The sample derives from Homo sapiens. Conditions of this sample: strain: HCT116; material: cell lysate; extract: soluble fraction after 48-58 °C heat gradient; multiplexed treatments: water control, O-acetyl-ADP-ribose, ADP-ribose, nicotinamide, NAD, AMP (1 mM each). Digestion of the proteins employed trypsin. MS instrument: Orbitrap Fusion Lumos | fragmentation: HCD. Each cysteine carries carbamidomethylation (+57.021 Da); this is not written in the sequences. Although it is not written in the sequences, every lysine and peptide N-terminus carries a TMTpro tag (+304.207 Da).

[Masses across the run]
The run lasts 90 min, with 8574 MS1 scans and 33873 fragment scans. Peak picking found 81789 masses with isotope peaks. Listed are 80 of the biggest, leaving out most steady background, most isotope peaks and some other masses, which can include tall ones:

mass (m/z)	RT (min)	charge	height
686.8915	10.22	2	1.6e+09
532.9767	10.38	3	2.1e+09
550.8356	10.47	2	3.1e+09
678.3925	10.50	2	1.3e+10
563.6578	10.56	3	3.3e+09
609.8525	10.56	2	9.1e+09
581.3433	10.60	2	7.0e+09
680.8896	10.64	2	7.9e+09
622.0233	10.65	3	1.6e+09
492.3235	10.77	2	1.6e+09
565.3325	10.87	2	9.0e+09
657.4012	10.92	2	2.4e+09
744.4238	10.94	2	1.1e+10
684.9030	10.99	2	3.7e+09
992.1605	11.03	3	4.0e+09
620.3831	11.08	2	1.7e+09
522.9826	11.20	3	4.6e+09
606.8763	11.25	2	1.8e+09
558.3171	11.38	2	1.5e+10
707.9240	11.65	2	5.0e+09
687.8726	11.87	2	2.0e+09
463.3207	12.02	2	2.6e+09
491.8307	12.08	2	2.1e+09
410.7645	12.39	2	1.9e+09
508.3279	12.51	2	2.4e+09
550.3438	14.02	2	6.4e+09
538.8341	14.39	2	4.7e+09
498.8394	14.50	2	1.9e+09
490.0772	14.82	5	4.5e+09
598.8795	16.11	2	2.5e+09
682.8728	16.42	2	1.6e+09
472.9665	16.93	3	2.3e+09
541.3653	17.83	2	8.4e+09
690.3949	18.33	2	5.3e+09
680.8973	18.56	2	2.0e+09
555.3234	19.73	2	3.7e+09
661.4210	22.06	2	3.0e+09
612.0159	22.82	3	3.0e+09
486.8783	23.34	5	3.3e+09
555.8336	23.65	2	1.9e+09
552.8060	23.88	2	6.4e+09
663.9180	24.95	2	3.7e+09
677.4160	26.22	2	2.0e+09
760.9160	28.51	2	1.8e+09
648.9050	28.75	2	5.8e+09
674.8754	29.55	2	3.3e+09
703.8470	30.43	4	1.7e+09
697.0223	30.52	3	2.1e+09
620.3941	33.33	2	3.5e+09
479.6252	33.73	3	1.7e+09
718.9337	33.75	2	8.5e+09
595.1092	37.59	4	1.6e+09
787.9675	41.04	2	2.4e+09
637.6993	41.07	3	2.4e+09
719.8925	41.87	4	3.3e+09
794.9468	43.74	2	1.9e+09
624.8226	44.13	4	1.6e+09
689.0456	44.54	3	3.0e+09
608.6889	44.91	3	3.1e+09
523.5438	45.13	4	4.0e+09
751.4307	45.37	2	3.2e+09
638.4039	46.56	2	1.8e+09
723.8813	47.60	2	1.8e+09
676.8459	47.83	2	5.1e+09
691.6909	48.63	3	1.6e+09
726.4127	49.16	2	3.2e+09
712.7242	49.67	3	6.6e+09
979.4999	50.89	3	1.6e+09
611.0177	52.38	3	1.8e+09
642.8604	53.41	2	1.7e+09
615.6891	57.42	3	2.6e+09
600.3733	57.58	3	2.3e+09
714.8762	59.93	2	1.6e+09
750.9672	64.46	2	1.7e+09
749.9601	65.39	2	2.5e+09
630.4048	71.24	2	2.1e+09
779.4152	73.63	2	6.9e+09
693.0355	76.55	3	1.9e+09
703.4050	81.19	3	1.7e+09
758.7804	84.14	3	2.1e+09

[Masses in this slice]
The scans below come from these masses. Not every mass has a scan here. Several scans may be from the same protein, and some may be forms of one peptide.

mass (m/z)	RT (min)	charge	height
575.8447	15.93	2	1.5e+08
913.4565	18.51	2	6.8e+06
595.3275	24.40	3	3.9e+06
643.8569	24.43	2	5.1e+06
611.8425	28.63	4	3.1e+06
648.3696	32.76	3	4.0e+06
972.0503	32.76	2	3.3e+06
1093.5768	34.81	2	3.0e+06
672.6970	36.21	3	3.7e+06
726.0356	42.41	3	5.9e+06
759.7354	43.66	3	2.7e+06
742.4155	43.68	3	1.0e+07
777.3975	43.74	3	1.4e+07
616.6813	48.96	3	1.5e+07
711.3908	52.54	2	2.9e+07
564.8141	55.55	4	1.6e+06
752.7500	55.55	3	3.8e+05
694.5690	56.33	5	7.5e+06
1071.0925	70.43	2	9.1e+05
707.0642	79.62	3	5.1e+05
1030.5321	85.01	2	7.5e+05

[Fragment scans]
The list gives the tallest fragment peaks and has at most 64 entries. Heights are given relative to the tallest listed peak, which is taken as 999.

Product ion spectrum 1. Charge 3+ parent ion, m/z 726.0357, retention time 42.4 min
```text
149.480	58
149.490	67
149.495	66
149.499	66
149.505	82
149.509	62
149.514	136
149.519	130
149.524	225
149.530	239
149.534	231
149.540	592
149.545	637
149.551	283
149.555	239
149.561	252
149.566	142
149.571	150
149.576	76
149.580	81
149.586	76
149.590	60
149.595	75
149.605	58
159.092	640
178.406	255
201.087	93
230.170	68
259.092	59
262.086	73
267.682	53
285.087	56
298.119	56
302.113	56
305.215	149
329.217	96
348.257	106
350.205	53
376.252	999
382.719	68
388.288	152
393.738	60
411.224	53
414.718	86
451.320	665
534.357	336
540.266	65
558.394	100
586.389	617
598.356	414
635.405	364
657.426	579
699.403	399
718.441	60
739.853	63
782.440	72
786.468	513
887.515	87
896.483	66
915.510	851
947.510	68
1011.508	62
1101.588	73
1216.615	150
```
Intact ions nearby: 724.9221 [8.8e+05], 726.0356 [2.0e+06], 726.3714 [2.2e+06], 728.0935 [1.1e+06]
Assignment: APLAEEWDNM(ox)TM(ox)K [0.99]
Protein: Amine oxidase [flavin-containing] B (MAOB, P27338)
Assigned peaks: 451.320 y1+ +K, 598.356 y2+ +M(ox), 699.403 y3+ +T, 350.205 y3++, 376.252 b1+ +A, 586.389 b3+ +PL, 657.426 b4+ +A, 786.468 b5+ +E, 915.510 b6+ +E, 1101.588 b7+ +W, 1216.615 b8+ +D, 534.357 y2-CH4SO+, 635.405 y3-CH4SO+, 782.440 y4-CH4SO+, 414.718 y4-H2O++, 896.483 y5-CH4SO+, 1011.508 y6-CH4SO+, 348.257 a1+, 558.394 a3+, 887.515 a6+, 201.087 int. AE, 259.092 int. EE, 262.086 int. NM(ox), 302.113 int. WD, 411.224 int. PLAE, 540.266 int. PLAEE, 159.092 W immonium, 305.215 tag ion

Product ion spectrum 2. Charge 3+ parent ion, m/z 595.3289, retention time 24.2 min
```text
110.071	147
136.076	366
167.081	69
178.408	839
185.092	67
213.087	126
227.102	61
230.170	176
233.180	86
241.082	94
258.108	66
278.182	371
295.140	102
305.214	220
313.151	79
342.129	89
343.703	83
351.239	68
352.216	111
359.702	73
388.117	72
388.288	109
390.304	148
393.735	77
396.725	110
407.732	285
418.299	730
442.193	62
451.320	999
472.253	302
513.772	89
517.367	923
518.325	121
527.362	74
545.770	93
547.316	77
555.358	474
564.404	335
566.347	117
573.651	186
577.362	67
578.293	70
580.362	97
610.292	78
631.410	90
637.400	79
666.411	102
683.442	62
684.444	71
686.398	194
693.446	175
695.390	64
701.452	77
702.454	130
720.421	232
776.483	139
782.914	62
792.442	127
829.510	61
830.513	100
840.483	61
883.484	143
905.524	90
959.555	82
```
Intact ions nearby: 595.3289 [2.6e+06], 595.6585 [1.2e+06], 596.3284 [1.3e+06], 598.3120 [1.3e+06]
Assignment: IHMQEM(ox)ELK picked at isotope +1 [0.99]
Protein: RalBP1-associated Eps domain-containing protein 1 (REPS1, Q96D71)
Assigned peaks: 451.320 y1+ +K, 564.404 y2+ +L, 693.446 y3+ +E, 840.483 y4+ +M(ox), 418.299 b1+ +I, 555.358 b2+ +H, 278.182 b2++, 686.398 b3+ +M, 343.703 b3++, 407.732 b4++ +Q, 472.253 b5++ +E, 545.770 b6++ +M(ox), 610.292 b7++ +E, 776.483 y4-CH4SO+, 905.524 y5-CH4SO+, 390.304 a1+, 527.362 a2+, 258.108 int. QE, 110.071 H immonium, 305.214 tag ion

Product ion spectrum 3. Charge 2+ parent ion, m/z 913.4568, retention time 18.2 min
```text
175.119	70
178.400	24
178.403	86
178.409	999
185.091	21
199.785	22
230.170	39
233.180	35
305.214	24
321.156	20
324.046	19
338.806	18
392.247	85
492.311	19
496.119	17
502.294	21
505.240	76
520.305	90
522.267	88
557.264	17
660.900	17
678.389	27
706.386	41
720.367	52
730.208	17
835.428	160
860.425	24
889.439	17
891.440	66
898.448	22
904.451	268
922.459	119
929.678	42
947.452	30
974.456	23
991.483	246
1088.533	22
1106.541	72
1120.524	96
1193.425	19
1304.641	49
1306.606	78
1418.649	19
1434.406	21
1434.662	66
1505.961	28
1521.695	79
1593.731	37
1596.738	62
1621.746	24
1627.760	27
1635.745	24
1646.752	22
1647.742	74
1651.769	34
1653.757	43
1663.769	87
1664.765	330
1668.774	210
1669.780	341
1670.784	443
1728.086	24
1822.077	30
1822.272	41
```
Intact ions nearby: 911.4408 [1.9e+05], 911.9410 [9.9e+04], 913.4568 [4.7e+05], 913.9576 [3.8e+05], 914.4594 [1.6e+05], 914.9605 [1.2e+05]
Assignment: SQWESPSPTPSYR [0.99]
Protein: Pre-mRNA-splicing factor ATP-dependent RNA helicase PRP16 (DHX38, Q92620)
Assigned peaks: 175.119 y1+ +R, 522.267 y4+ +PSY, 720.367 y6+ +PT, 904.451 y8+ +PS, 991.483 y9+ +S, 1120.524 y10+ +E, 1306.606 y11+ +W, 1434.662 y12+ +Q, 392.247 b1+ +S, 520.305 b2+ +Q, 706.386 b3+ +W, 835.428 b4+ +E, 922.459 b5+ +S, 1106.541 b7+ +PS, 1304.641 b9+ +PT, 321.156 y2-NH3+, 505.240 y4-NH3+, 974.456 y9-NH3+, 502.294 b2-H2O+, 1088.533 b7-H2O+, 492.311 a2+, 678.389 a3+, 305.214 tag ion

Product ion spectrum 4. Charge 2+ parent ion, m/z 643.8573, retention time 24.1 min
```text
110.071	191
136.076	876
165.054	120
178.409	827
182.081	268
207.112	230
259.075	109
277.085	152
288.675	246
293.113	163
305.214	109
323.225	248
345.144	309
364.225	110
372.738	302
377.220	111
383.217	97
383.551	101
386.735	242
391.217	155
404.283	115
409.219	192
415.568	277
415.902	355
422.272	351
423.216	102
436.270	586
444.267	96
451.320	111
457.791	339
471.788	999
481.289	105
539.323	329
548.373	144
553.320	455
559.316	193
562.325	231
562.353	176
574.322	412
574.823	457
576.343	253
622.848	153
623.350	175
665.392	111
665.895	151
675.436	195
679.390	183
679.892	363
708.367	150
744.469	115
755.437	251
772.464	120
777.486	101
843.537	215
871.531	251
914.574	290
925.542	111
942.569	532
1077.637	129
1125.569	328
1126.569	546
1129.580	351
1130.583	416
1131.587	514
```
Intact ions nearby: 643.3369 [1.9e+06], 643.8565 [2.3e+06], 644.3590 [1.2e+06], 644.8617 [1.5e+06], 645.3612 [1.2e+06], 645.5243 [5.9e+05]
Assignment: RDPVVAYY [0.95]
Protein: Vacuolar protein sorting-associated protein VTA1 homolog (VTA1, Q9NP79)
Assigned peaks: 182.081 y1+ +Y, 345.144 y2+ +Y, 576.343 b2+ +RD, 772.464 b4+ +PV, 386.735 b4++, 871.531 b5+ +V, 436.270 b5++, 942.569 b6+ +A, 471.788 b6++, 553.320 b7++ +Y, 559.316 b2-NH3+, 755.437 b4-NH3+, 925.542 b6-NH3+, 744.469 a4+, 843.537 a5+, 914.574 a6+, 136.076 Y immonium, 305.214 tag ion

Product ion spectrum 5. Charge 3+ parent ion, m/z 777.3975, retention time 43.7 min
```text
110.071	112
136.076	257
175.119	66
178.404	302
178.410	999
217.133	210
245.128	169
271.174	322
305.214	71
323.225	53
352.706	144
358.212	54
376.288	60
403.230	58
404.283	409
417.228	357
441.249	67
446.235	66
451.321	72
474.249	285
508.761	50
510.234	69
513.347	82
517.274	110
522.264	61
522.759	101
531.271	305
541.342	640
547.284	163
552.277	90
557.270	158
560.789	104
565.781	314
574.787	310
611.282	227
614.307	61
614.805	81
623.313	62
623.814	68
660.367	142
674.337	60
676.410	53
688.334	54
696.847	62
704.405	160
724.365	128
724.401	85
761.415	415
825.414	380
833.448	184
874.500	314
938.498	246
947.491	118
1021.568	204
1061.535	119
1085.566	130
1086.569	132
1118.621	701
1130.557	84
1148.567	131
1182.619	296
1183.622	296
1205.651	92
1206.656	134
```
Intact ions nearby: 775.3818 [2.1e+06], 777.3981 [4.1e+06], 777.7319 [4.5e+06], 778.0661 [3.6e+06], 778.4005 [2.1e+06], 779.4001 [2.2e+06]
Assignment: VHYENNSPFLTITSM(ox)TR [0.99]
Protein: Dolichyl-diphosphooligosaccharide--protein glycosyltransferase subunit 1 (RPN1, P04843)
Assigned peaks: 175.119 y1+ +R, 510.234 y4+ +SM(ox)T, 611.282 y5+ +T, 724.365 y6+ +I, 825.414 y7+ +T, 938.498 y8+ +L, 1085.566 y9+ +F, 1182.619 y10+ +P, 404.283 b1+ +V, 541.342 b2+ +H, 271.174 b2++, 704.405 b3+ +Y, 352.706 b3++, 833.448 b4+ +E, 417.228 b4++, 947.491 b5+ +N, 474.249 b5++, 1061.535 b6+ +N, 531.271 b6++, 1148.567 b7+ +S, 574.787 b7++, 623.313 b8++ +P, 696.847 b9++ +F, 446.235 y4-CH4SO+, 547.284 y5-CH4SO+, 660.367 y6-CH4SO+, 761.415 y7-CH4SO+, 874.500 y8-CH4SO+, 1021.568 y9-CH4SO+, 1118.621 y10-CH4SO+, 1205.651 y11-CH4SO+, 522.264 b6-H2O++, 522.759 b6-NH3++, 1130.557 b7-H2O+, 565.781 b7-H2O++, 614.307 b8-H2O++, 614.805 b8-NH3++, 688.334 b9-NH3++, 376.288 a1+, 513.347 a2+, 676.410 a3+, 217.133 int. PF-CO, 245.128 int. PF, 358.212 int. PFL, 110.071 H immonium, 136.076 Y immonium, 305.214 tag ion, 623.814 b8++ isotope, 1086.569 y9+ isotope, 1183.622 y10+ isotope, 1206.656 y11-CH4SO+ isotope

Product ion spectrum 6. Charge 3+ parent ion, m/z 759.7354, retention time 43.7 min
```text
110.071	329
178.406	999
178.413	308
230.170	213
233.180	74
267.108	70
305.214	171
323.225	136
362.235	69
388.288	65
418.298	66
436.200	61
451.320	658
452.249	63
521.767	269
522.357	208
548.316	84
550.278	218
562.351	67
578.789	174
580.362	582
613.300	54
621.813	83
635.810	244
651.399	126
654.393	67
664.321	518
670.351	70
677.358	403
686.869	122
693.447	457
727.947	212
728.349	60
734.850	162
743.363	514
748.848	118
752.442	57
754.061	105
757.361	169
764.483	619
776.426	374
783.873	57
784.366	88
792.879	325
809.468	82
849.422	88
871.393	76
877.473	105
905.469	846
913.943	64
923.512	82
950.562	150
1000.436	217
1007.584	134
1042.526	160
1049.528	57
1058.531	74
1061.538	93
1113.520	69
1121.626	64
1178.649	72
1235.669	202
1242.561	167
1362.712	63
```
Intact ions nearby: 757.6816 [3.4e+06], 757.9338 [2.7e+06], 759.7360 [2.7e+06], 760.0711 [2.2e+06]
Assignment: GWEVEHGGNGWAIEK [0.99]
Protein: F-box only protein 17 (FBXO17, Q96EF6)
Assigned peaks: 451.320 y1+ +K, 580.362 y2+ +E, 693.447 y3+ +I, 764.483 y4+ +A, 950.562 y5+ +W, 1007.584 y6+ +G, 1121.626 y7+ +N, 1178.649 y8+ +G, 1235.669 y9+ +G, 686.869 y10++ +H, 362.235 b1+ +G, 548.316 b2+ +W, 677.358 b3+ +E, 776.426 b4+ +V, 905.469 b5+ +E, 1042.526 b6+ +H, 521.767 b6++, 550.278 b7++ +G, 578.789 b8++ +G, 635.810 b9++ +N, 664.321 b10++ +G, 757.361 b11++ +W, 792.879 b12++ +A, 849.422 b13++ +I, 913.943 b14++ +E, 562.351 y2-H2O+, 748.848 b11-NH3++, 783.873 b12-H2O++, 784.366 b12-NH3++, 877.473 a5+, 754.061 precursor-NH3+++, 267.108 int. EH, 110.071 H immonium, 305.214 tag ion

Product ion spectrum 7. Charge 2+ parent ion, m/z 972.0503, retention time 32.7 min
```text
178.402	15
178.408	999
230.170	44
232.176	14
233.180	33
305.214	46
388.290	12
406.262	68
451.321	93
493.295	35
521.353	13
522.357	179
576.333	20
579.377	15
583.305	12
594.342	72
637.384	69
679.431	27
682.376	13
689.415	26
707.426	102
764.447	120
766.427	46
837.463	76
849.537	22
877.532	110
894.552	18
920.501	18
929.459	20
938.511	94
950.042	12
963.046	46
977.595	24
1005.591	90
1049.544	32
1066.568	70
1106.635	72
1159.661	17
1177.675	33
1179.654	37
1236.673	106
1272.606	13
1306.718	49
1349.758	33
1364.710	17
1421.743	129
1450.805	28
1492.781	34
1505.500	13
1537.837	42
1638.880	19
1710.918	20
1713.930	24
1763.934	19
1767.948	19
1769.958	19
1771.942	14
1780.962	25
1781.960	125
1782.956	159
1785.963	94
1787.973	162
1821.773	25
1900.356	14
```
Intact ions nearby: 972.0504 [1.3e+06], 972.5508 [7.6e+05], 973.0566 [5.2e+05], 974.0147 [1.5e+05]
Assignment: TSTLGLQTAEDAK [0.99]
Protein: Centrosomal protein of 97 kDa (CEP97, Q8IW35)
Assigned peaks: 451.321 y1+ +K, 522.357 y2+ +A, 637.384 y3+ +D, 766.427 y4+ +E, 837.463 y5+ +A, 938.511 y6+ +T, 1066.568 y7+ +Q, 1179.654 y8+ +L, 1236.673 y9+ +G, 1349.758 y10+ +L, 1450.805 y11+ +T, 1537.837 y12+ +S, 406.262 b1+ +T, 493.295 b2+ +S, 594.342 b3+ +T, 707.426 b4+ +L, 764.447 b5+ +G, 877.532 b6+ +L, 1005.591 b7+ +Q, 1106.635 b8+ +T, 1177.675 b9+ +A, 1306.718 b10+ +E, 1421.743 b11+ +D, 1492.781 b12+ +A, 920.501 y6-H2O+, 1049.544 y7-NH3+, 576.333 b3-H2O+, 689.415 b4-H2O+, 1159.661 b9-H2O+, 679.431 a4+, 849.537 a6+, 977.595 a7+, 963.046 precursor-H2O++, 305.214 tag ion

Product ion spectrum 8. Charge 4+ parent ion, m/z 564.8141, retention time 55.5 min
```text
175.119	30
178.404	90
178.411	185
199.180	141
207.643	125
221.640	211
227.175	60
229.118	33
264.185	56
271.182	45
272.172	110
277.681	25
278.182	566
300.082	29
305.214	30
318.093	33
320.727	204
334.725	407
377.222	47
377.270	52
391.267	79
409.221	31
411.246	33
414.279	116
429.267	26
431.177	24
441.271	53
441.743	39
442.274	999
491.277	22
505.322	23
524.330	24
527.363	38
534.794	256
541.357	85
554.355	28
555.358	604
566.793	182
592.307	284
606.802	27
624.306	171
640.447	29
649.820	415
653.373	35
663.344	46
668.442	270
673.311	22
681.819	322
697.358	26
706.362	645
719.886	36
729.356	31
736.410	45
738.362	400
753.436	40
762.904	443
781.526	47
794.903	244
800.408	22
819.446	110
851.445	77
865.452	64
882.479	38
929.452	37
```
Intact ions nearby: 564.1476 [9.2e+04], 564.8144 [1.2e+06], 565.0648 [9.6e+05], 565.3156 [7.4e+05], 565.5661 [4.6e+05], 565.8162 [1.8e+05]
Assignment: HLLILDDSVEM(ox)EIRPR [0.99]
Protein: Dolichyl-diphosphooligosaccharide--protein glycosyltransferase subunit 1 (RPN1, P04843)
Assigned peaks: 175.119 y1+ +R, 272.172 y2+ +P, 541.357 y4+ +IR, 271.182 y4++, 409.221 y6++ +M(ox)E, 566.793 y9++ +SVE, 624.306 y10++ +D, 681.819 y11++ +D, 738.362 y12++ +L, 794.903 y13++ +I, 851.445 y14++ +L, 442.274 b1+ +H, 221.640 b1++, 555.358 b2+ +L, 278.182 b2++, 668.442 b3+ +L, 334.725 b3++, 781.526 b4+ +I, 391.267 b4++, 505.322 b6++ +LD, 411.246 y3-NH3+, 524.330 y4-NH3+, 653.373 y5-NH3+, 753.436 y6-CH4SO+, 800.408 y6-NH3+, 377.222 y6-CH4SO++, 882.479 y7-CH4SO+, 929.452 y7-NH3+, 534.794 y9-CH4SO++, 592.307 y10-CH4SO++, 649.820 y11-CH4SO++, 673.311 y11-NH3++, 706.362 y12-CH4SO++, 729.356 y12-H2O++, 762.904 y13-CH4SO++, 819.446 y14-CH4SO++, 414.279 a1+, 527.363 a2+, 640.447 a3+, 199.180 int. LL-CO, 227.175 int. LL, 229.118 int. LD, 300.082 int. DDS-H2O, 318.093 int. DDS, 431.177 int. LDDS, 305.214 tag ion

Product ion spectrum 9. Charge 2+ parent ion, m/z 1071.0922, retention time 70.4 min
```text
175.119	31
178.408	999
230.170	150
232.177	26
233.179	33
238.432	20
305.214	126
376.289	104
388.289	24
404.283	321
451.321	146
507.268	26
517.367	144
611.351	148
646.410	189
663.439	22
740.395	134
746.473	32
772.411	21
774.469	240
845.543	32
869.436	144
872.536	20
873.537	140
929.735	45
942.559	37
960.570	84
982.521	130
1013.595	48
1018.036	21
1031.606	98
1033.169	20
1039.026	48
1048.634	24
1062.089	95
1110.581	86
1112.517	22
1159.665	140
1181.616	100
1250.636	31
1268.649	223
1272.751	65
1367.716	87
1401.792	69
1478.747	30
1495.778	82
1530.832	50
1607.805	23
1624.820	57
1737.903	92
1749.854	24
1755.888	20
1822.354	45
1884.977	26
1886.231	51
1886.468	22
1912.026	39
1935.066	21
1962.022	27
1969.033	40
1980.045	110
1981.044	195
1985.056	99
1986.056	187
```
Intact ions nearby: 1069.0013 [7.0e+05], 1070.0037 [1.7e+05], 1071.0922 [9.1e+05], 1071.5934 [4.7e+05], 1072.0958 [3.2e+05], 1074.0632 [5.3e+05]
Assignment: VLEQVSAQLEECK [0.99]
Protein: Sperm-associated antigen 5 (SPAG5, Q96R06)
Assigned peaks: 451.321 y1+ +K, 611.351 y2+ +C, 740.395 y3+ +E, 869.436 y4+ +E, 982.521 y5+ +L, 1110.581 y6+ +Q, 1181.616 y7+ +A, 1268.649 y8+ +S, 1367.716 y9+ +V, 1495.778 y10+ +Q, 1624.820 y11+ +E, 1737.903 y12+ +L, 404.283 b1+ +V, 517.367 b2+ +L, 646.410 b3+ +E, 774.469 b4+ +Q, 873.537 b5+ +V, 960.570 b6+ +S, 1031.606 b7+ +A, 1159.665 b8+ +Q, 1272.751 b9+ +L, 1401.792 b10+ +E, 1530.832 b11+ +E, 1250.636 y8-H2O+, 1478.747 y10-NH3+, 1607.805 y11-NH3+, 942.559 b6-H2O+, 1013.595 b7-H2O+, 376.289 a1+, 746.473 a4+, 845.543 a5+, 1062.089 precursor-H2O++, 305.214 tag ion

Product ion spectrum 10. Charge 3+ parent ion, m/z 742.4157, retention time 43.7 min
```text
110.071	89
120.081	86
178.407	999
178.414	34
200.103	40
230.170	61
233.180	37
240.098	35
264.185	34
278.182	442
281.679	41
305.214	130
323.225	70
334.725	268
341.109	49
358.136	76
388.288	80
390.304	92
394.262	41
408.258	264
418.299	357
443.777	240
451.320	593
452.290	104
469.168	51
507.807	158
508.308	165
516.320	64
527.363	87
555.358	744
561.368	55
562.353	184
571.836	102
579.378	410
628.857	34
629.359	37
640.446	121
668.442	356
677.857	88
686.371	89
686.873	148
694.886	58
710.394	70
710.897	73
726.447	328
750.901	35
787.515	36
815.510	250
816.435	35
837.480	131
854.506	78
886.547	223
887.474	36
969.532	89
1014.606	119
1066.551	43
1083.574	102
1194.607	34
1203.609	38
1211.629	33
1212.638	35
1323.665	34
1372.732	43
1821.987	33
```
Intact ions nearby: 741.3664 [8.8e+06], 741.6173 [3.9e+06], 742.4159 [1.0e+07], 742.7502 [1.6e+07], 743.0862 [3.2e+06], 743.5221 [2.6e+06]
Assignment: IHIFAQQNDQFQK [0.99]
Protein: Elongator complex protein 2 (ELP2, Q6IA86)
Assigned peaks: 451.320 y1+ +K, 579.378 y2+ +Q, 726.447 y3+ +F, 854.506 y4+ +Q, 969.532 y5+ +D, 1083.574 y6+ +N, 1211.629 y7+ +Q, 418.299 b1+ +I, 555.358 b2+ +H, 278.182 b2++, 668.442 b3+ +I, 334.725 b3++, 815.510 b4+ +F, 408.258 b4++, 886.547 b5+ +A, 443.777 b5++, 1014.606 b6+ +Q, 507.807 b6++, 571.836 b7++ +Q, 628.857 b8++ +N, 686.371 b9++ +D, 561.368 y2-H2O+, 562.353 y2-NH3+, 281.679 y2-NH3++, 837.480 y4-NH3+, 1066.551 y6-NH3+, 1194.607 y7-NH3+, 677.857 b9-NH3++, 390.304 a1+, 527.363 a2+, 640.446 a3+, 787.515 a4+, 200.103 int. AQ, 358.136 int. QND, 110.071 H immonium, 120.081 F immonium, 305.214 tag ion, 508.308 b6++ isotope, 629.359 b8++ isotope, 686.873 b9++ isotope, 1212.638 y7+ isotope

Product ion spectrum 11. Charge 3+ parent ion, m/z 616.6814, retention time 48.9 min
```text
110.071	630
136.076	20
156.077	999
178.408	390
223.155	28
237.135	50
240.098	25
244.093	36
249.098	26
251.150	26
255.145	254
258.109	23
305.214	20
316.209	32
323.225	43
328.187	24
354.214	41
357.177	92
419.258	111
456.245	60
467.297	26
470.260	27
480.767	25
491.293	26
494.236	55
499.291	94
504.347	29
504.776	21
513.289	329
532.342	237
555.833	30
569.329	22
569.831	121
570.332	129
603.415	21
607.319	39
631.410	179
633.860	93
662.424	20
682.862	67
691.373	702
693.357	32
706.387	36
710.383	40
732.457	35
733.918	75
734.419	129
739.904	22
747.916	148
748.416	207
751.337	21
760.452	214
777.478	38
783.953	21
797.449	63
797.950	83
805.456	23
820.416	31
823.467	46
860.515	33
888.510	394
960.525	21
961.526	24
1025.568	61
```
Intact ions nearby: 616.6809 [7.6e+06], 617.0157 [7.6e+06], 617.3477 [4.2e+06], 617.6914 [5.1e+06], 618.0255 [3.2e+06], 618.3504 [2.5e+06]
Assignment: NLVEQHIQDIVVH [0.99]
Protein: Dolichyl-diphosphooligosaccharide--protein glycosyltransferase subunit 1 (RPN1, P04843)
Assigned peaks: 156.077 y1+ +H, 255.145 y2+ +V, 354.214 y3+ +V, 467.297 y4+ +I, 710.383 y6+ +QD, 823.467 y7+ +I, 960.525 y8+ +H, 480.767 y8++, 419.258 b1+ +N, 532.342 b2+ +L, 631.410 b3+ +V, 760.452 b4+ +E, 888.510 b5+ +Q, 1025.568 b6+ +H, 513.289 b6++, 569.831 b7++ +I, 633.860 b8++ +Q, 691.373 b9++ +D, 747.916 b10++ +I, 797.449 b11++ +V, 237.135 y2-H2O+, 693.357 y6-NH3+, 805.456 y7-H2O+, 706.387 y12-H2O++, 504.776 b6-NH3++, 682.862 b9-NH3++, 504.347 a2+, 603.415 a3+, 732.457 a4+, 860.515 a5+, 223.155 int. HI-CO, 240.098 int. EQ-H2O, 244.093 int. QD, 251.150 int. HI, 258.109 int. EQ, 328.187 int. DIV, 357.177 int. VEQ, 456.245 int. QDIV, 470.260 int. LVEQ, 494.236 int. VEQH, 110.071 H immonium, 305.214 tag ion, 570.332 b7++ isotope, 748.416 b10++ isotope, 797.950 b11++ isotope, 961.526 y8+ isotope

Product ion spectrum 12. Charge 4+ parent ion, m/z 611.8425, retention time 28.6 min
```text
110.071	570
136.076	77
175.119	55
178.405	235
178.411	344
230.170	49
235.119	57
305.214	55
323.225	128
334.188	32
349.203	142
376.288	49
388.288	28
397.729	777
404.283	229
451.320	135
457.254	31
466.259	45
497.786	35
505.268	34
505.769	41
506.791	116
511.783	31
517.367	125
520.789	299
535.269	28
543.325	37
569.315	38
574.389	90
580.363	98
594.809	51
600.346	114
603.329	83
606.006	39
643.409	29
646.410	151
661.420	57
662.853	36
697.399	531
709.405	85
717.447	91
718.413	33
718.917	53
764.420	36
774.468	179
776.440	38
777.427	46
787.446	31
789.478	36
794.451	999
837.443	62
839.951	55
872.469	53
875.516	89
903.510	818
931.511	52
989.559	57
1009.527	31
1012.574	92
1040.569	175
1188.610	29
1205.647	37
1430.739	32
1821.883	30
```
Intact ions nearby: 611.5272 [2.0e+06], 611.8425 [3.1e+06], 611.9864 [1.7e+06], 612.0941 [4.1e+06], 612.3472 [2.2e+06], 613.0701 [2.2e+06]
Assignment: VLGSQEALHPVHYEEK [0.99]
Protein: Amine oxidase [flavin-containing] A (MAOA, P21397)
Assigned peaks: 451.320 y1+ +K, 580.363 y2+ +E, 709.405 y3+ +E, 872.469 y4+ +Y, 1009.527 y5+ +H, 505.268 y5++, 1205.647 y7+ +PV, 603.329 y7++, 404.283 b1+ +V, 517.367 b2+ +L, 574.389 b3+ +G, 661.420 b4+ +S, 789.478 b5+ +Q, 989.559 b7+ +EA, 718.413 b11++, 594.809 y7-NH3++, 662.853 y8-H2O++, 643.409 b4-H2O+, 376.288 a1+, 334.188 int. HPV, 110.071 H immonium, 136.076 Y immonium, 305.214 tag ion, 505.769 y5++ isotope, 718.917 b11++ isotope

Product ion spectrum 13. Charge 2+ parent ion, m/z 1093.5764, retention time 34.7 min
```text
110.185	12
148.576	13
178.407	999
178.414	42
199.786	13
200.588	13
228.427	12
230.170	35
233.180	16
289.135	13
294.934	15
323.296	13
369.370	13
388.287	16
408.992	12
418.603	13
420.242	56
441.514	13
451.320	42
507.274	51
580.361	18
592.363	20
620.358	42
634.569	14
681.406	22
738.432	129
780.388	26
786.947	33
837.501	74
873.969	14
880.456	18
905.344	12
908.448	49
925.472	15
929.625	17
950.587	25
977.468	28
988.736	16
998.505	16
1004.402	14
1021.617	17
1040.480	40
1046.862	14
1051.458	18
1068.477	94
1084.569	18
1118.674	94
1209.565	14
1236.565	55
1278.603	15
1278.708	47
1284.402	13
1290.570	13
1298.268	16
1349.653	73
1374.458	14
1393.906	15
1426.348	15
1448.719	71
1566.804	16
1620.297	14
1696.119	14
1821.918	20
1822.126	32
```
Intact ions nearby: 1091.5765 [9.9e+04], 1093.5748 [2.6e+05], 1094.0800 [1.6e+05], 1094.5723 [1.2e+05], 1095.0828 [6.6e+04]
Assignment: DSICQCPALVGTEK [0.99]
Protein: Microtubule-associated tumor suppressor 1 (MTUS1, Q9ULD2)
Assigned peaks: 451.320 y1+ +K, 580.361 y2+ +E, 681.406 y3+ +T, 738.432 y4+ +G, 837.501 y5+ +V, 950.587 y6+ +L, 1021.617 y7+ +A, 1118.674 y8+ +P, 1278.708 y9+ +C, 1566.804 y11+ +CQ, 420.242 b1+ +D, 507.274 b2+ +S, 620.358 b3+ +I, 780.388 b4+ +C, 908.448 b5+ +Q, 1068.477 b6+ +C, 1236.565 b8+ +PA, 1349.653 b9+ +L, 1448.719 b10+ +V, 1051.458 b6-NH3+, 592.363 a3+, 880.456 a5+, 1040.480 a6+, 1084.569 precursor-H2O++

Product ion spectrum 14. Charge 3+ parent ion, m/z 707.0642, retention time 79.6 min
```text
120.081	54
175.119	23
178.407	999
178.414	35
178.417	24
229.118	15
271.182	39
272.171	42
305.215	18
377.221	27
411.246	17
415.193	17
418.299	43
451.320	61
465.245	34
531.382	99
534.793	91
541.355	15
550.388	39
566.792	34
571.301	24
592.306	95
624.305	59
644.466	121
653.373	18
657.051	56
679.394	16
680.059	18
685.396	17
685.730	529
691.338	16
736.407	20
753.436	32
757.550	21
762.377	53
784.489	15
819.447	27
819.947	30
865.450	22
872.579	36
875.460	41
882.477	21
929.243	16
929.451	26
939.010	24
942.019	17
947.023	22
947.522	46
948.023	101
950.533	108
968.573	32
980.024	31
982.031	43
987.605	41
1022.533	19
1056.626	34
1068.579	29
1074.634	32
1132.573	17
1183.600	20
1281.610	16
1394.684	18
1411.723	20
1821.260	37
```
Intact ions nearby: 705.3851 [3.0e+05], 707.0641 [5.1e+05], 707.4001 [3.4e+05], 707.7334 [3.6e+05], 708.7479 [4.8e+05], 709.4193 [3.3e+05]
Against scan 8, the neutral mass is about 137.06 Da lighter. Shared peaks include scan 8's y1+, y2+, y4+, y4++, y9++ and y10++. Moved by the same mass: that scan's b2+ to 418.299 (b1+ here), b3+ to 531.382 (b2+ here), b4+ to 644.466 (b3+ here).
Assignment: LLILDDSVEM(ox)EIRPR [0.99]
Protein: Dolichyl-diphosphooligosaccharide--protein glycosyltransferase subunit 1 (RPN1, P04843)
Assigned peaks: 175.119 y1+ +R, 272.171 y2+ +P, 541.355 y4+ +IR, 271.182 y4++, 1132.573 y9+, 566.792 y9++, 624.305 y10++ +D, 418.299 b1+ +L, 531.382 b2+ +L, 644.466 b3+ +I, 757.550 b4+ +L, 872.579 b5+ +D, 987.605 b6+ +D, 1074.634 b7+ +S, 411.246 y3-NH3+, 653.373 y5-NH3+, 753.436 y6-CH4SO+, 882.477 y7-CH4SO+, 929.451 y7-NH3+, 1068.579 y9-CH4SO+, 534.793 y9-CH4SO++, 1183.600 y10-CH4SO+, 592.306 y10-CH4SO++, 1411.723 y12-CH4SO+, 1056.626 b7-H2O+, 685.730 precursor-CH4SO+++, 305.215 tag ion

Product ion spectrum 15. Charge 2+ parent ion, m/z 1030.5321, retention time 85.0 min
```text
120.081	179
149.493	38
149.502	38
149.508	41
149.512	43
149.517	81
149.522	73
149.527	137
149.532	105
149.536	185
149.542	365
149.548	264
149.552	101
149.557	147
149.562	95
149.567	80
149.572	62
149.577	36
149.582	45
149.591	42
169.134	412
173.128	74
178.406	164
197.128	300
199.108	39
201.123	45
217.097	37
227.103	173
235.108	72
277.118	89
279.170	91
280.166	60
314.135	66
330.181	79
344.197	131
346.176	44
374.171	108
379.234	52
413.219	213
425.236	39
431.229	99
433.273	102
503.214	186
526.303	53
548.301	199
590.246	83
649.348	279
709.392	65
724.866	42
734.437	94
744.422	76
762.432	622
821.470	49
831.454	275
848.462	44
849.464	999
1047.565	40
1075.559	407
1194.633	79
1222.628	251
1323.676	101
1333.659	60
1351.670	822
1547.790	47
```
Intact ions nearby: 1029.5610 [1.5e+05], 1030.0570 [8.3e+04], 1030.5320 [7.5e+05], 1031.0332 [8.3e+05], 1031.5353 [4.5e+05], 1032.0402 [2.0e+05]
Assignment: QDTISPEFEPVFSLF [0.99]
Protein: Elongator complex protein 2 (ELP2, Q6IA86)
Assigned peaks: 279.170 y2+ +LF, 709.392 y6+, 433.273 b1+ +Q, 548.301 b2+ +D, 649.348 b3+ +T, 762.432 b4+ +I, 849.464 b5+ +S, 1075.559 b7+ +PE, 1222.628 b8+ +F, 1351.670 b9+ +E, 1547.790 b11+ +PV, 744.422 b4-H2O+, 831.454 b5-H2O+, 1333.659 b9-H2O+, 734.437 a4+, 821.470 a5+, 1047.565 a7+, 1194.633 a8+, 1323.676 a9+, 169.134 int. PV-CO, 173.128 int. IS-CO, 197.128 int. PV, 199.108 int. PE-CO, 201.123 int. IS, 217.097 int. FS-H2O, 227.103 int. PE, 235.108 int. FS, 277.118 int. EF, 314.135 int. SPE, 344.197 int. PVF, 374.171 int. PEF, 431.229 int. PVFS, 503.214 int. PEFE, 120.081 F immonium

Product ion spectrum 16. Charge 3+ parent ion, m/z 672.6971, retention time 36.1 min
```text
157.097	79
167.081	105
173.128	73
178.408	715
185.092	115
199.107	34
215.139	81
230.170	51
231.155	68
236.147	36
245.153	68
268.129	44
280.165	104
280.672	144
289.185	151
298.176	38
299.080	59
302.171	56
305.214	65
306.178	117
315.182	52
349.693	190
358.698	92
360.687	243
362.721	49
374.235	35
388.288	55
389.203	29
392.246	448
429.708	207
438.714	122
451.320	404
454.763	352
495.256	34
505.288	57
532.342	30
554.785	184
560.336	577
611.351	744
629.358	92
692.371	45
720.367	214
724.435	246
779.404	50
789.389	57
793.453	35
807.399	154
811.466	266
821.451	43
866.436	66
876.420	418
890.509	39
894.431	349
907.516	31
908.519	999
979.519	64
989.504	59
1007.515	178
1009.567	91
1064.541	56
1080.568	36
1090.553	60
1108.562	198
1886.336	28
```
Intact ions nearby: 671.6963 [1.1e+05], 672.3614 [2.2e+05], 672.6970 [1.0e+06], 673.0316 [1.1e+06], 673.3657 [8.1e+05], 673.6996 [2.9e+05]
Assignment: SPACSSLTPSLCK [0.99]
Protein: Sperm-associated antigen 5 (SPAG5, Q96R06)
Assigned peaks: 451.320 y1+ +K, 611.351 y2+ +C, 306.178 y2++, 724.435 y3+ +L, 362.721 y3++, 811.466 y4+ +S, 908.519 y5+ +P, 454.763 y5++, 1009.567 y6+ +T, 505.288 y6++, 392.246 b1+ +S, 560.336 b3+ +PA, 720.367 b4+ +C, 807.399 b5+ +S, 894.431 b6+ +S, 1007.515 b7+ +L, 1108.562 b8+ +T, 793.453 y4-H2O+, 890.509 y5-H2O+, 789.389 b5-H2O+, 876.420 b6-H2O+, 989.504 b7-H2O+, 1090.553 b8-H2O+, 532.342 a3+, 692.371 a4+, 779.404 a5+, 866.436 a6+, 979.519 a7+, 1080.568 a8+, 157.097 int. PS-CO, 167.081 int. PS-H2O, 185.092 int. PS, 199.107 int. TP, 215.139 int. LT, 280.165 int. PSL-H2O, 298.176 int. PSL, 302.171 int. SLT, 389.203 int. SSLT, 305.214 tag ion

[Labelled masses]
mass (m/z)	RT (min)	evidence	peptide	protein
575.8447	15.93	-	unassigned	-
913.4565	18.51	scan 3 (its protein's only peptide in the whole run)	SQWESPSPTPSYR	DHX38 (rests on one peptide)
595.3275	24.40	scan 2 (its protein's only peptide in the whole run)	IHMQEM(ox)ELK picked at isotope +1	REPS1 (rests on one peptide)
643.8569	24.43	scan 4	RDPVVAYY	VTA1
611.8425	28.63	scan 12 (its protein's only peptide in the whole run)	VLGSQEALHPVHYEEK	MAOA (rests on one peptide)
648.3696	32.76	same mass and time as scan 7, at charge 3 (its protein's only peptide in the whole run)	TSTLGLQTAEDAK	CEP97 (rests on one peptide)
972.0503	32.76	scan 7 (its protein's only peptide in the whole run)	TSTLGLQTAEDAK	CEP97 (rests on one peptide)
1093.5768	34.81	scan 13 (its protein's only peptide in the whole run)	DSICQCPALVGTEK	MTUS1 (rests on one peptide)
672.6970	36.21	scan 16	SPACSSLTPSLCK	SPAG5
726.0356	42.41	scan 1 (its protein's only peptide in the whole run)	APLAEEWDNM(ox)TM(ox)K	MAOB (rests on one peptide)
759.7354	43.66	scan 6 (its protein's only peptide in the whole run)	GWEVEHGGNGWAIEK	FBXO17 (rests on one peptide)
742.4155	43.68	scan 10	IHIFAQQNDQFQK	ELP2
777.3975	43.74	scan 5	VHYENNSPFLTITSM(ox)TR	RPN1
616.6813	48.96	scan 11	NLVEQHIQDIVVH	RPN1
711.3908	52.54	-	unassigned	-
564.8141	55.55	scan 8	HLLILDDSVEM(ox)EIRPR	RPN1
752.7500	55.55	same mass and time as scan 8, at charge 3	HLLILDDSVEM(ox)EIRPR	RPN1
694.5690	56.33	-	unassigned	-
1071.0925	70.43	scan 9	VLEQVSAQLEECK	SPAG5
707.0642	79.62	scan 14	LLILDDSVEM(ox)EIRPR	RPN1
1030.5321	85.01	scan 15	QDTISPEFEPVFSLF	ELP2

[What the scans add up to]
- Scans 5, 8, 11 and 14: 4 peptides of Dolichyl-diphosphooligosaccharide--protein glycosyltransferase subunit 1 (RPN1, P04843). These scans cover residues 216-232, 304-319 and 415-427 of its 607 residues.
- Scans 9 and 16: 2 peptides of Sperm-associated antigen 5 (SPAG5, Q96R06). These scans cover residues 43-55 and 693-705 of its 1193 residues.
- Scans 10 and 15: 2 peptides of Elongator complex protein 2 (ELP2, Q6IA86). These scans cover residues 187-199 and 644-658 of its 826 residues.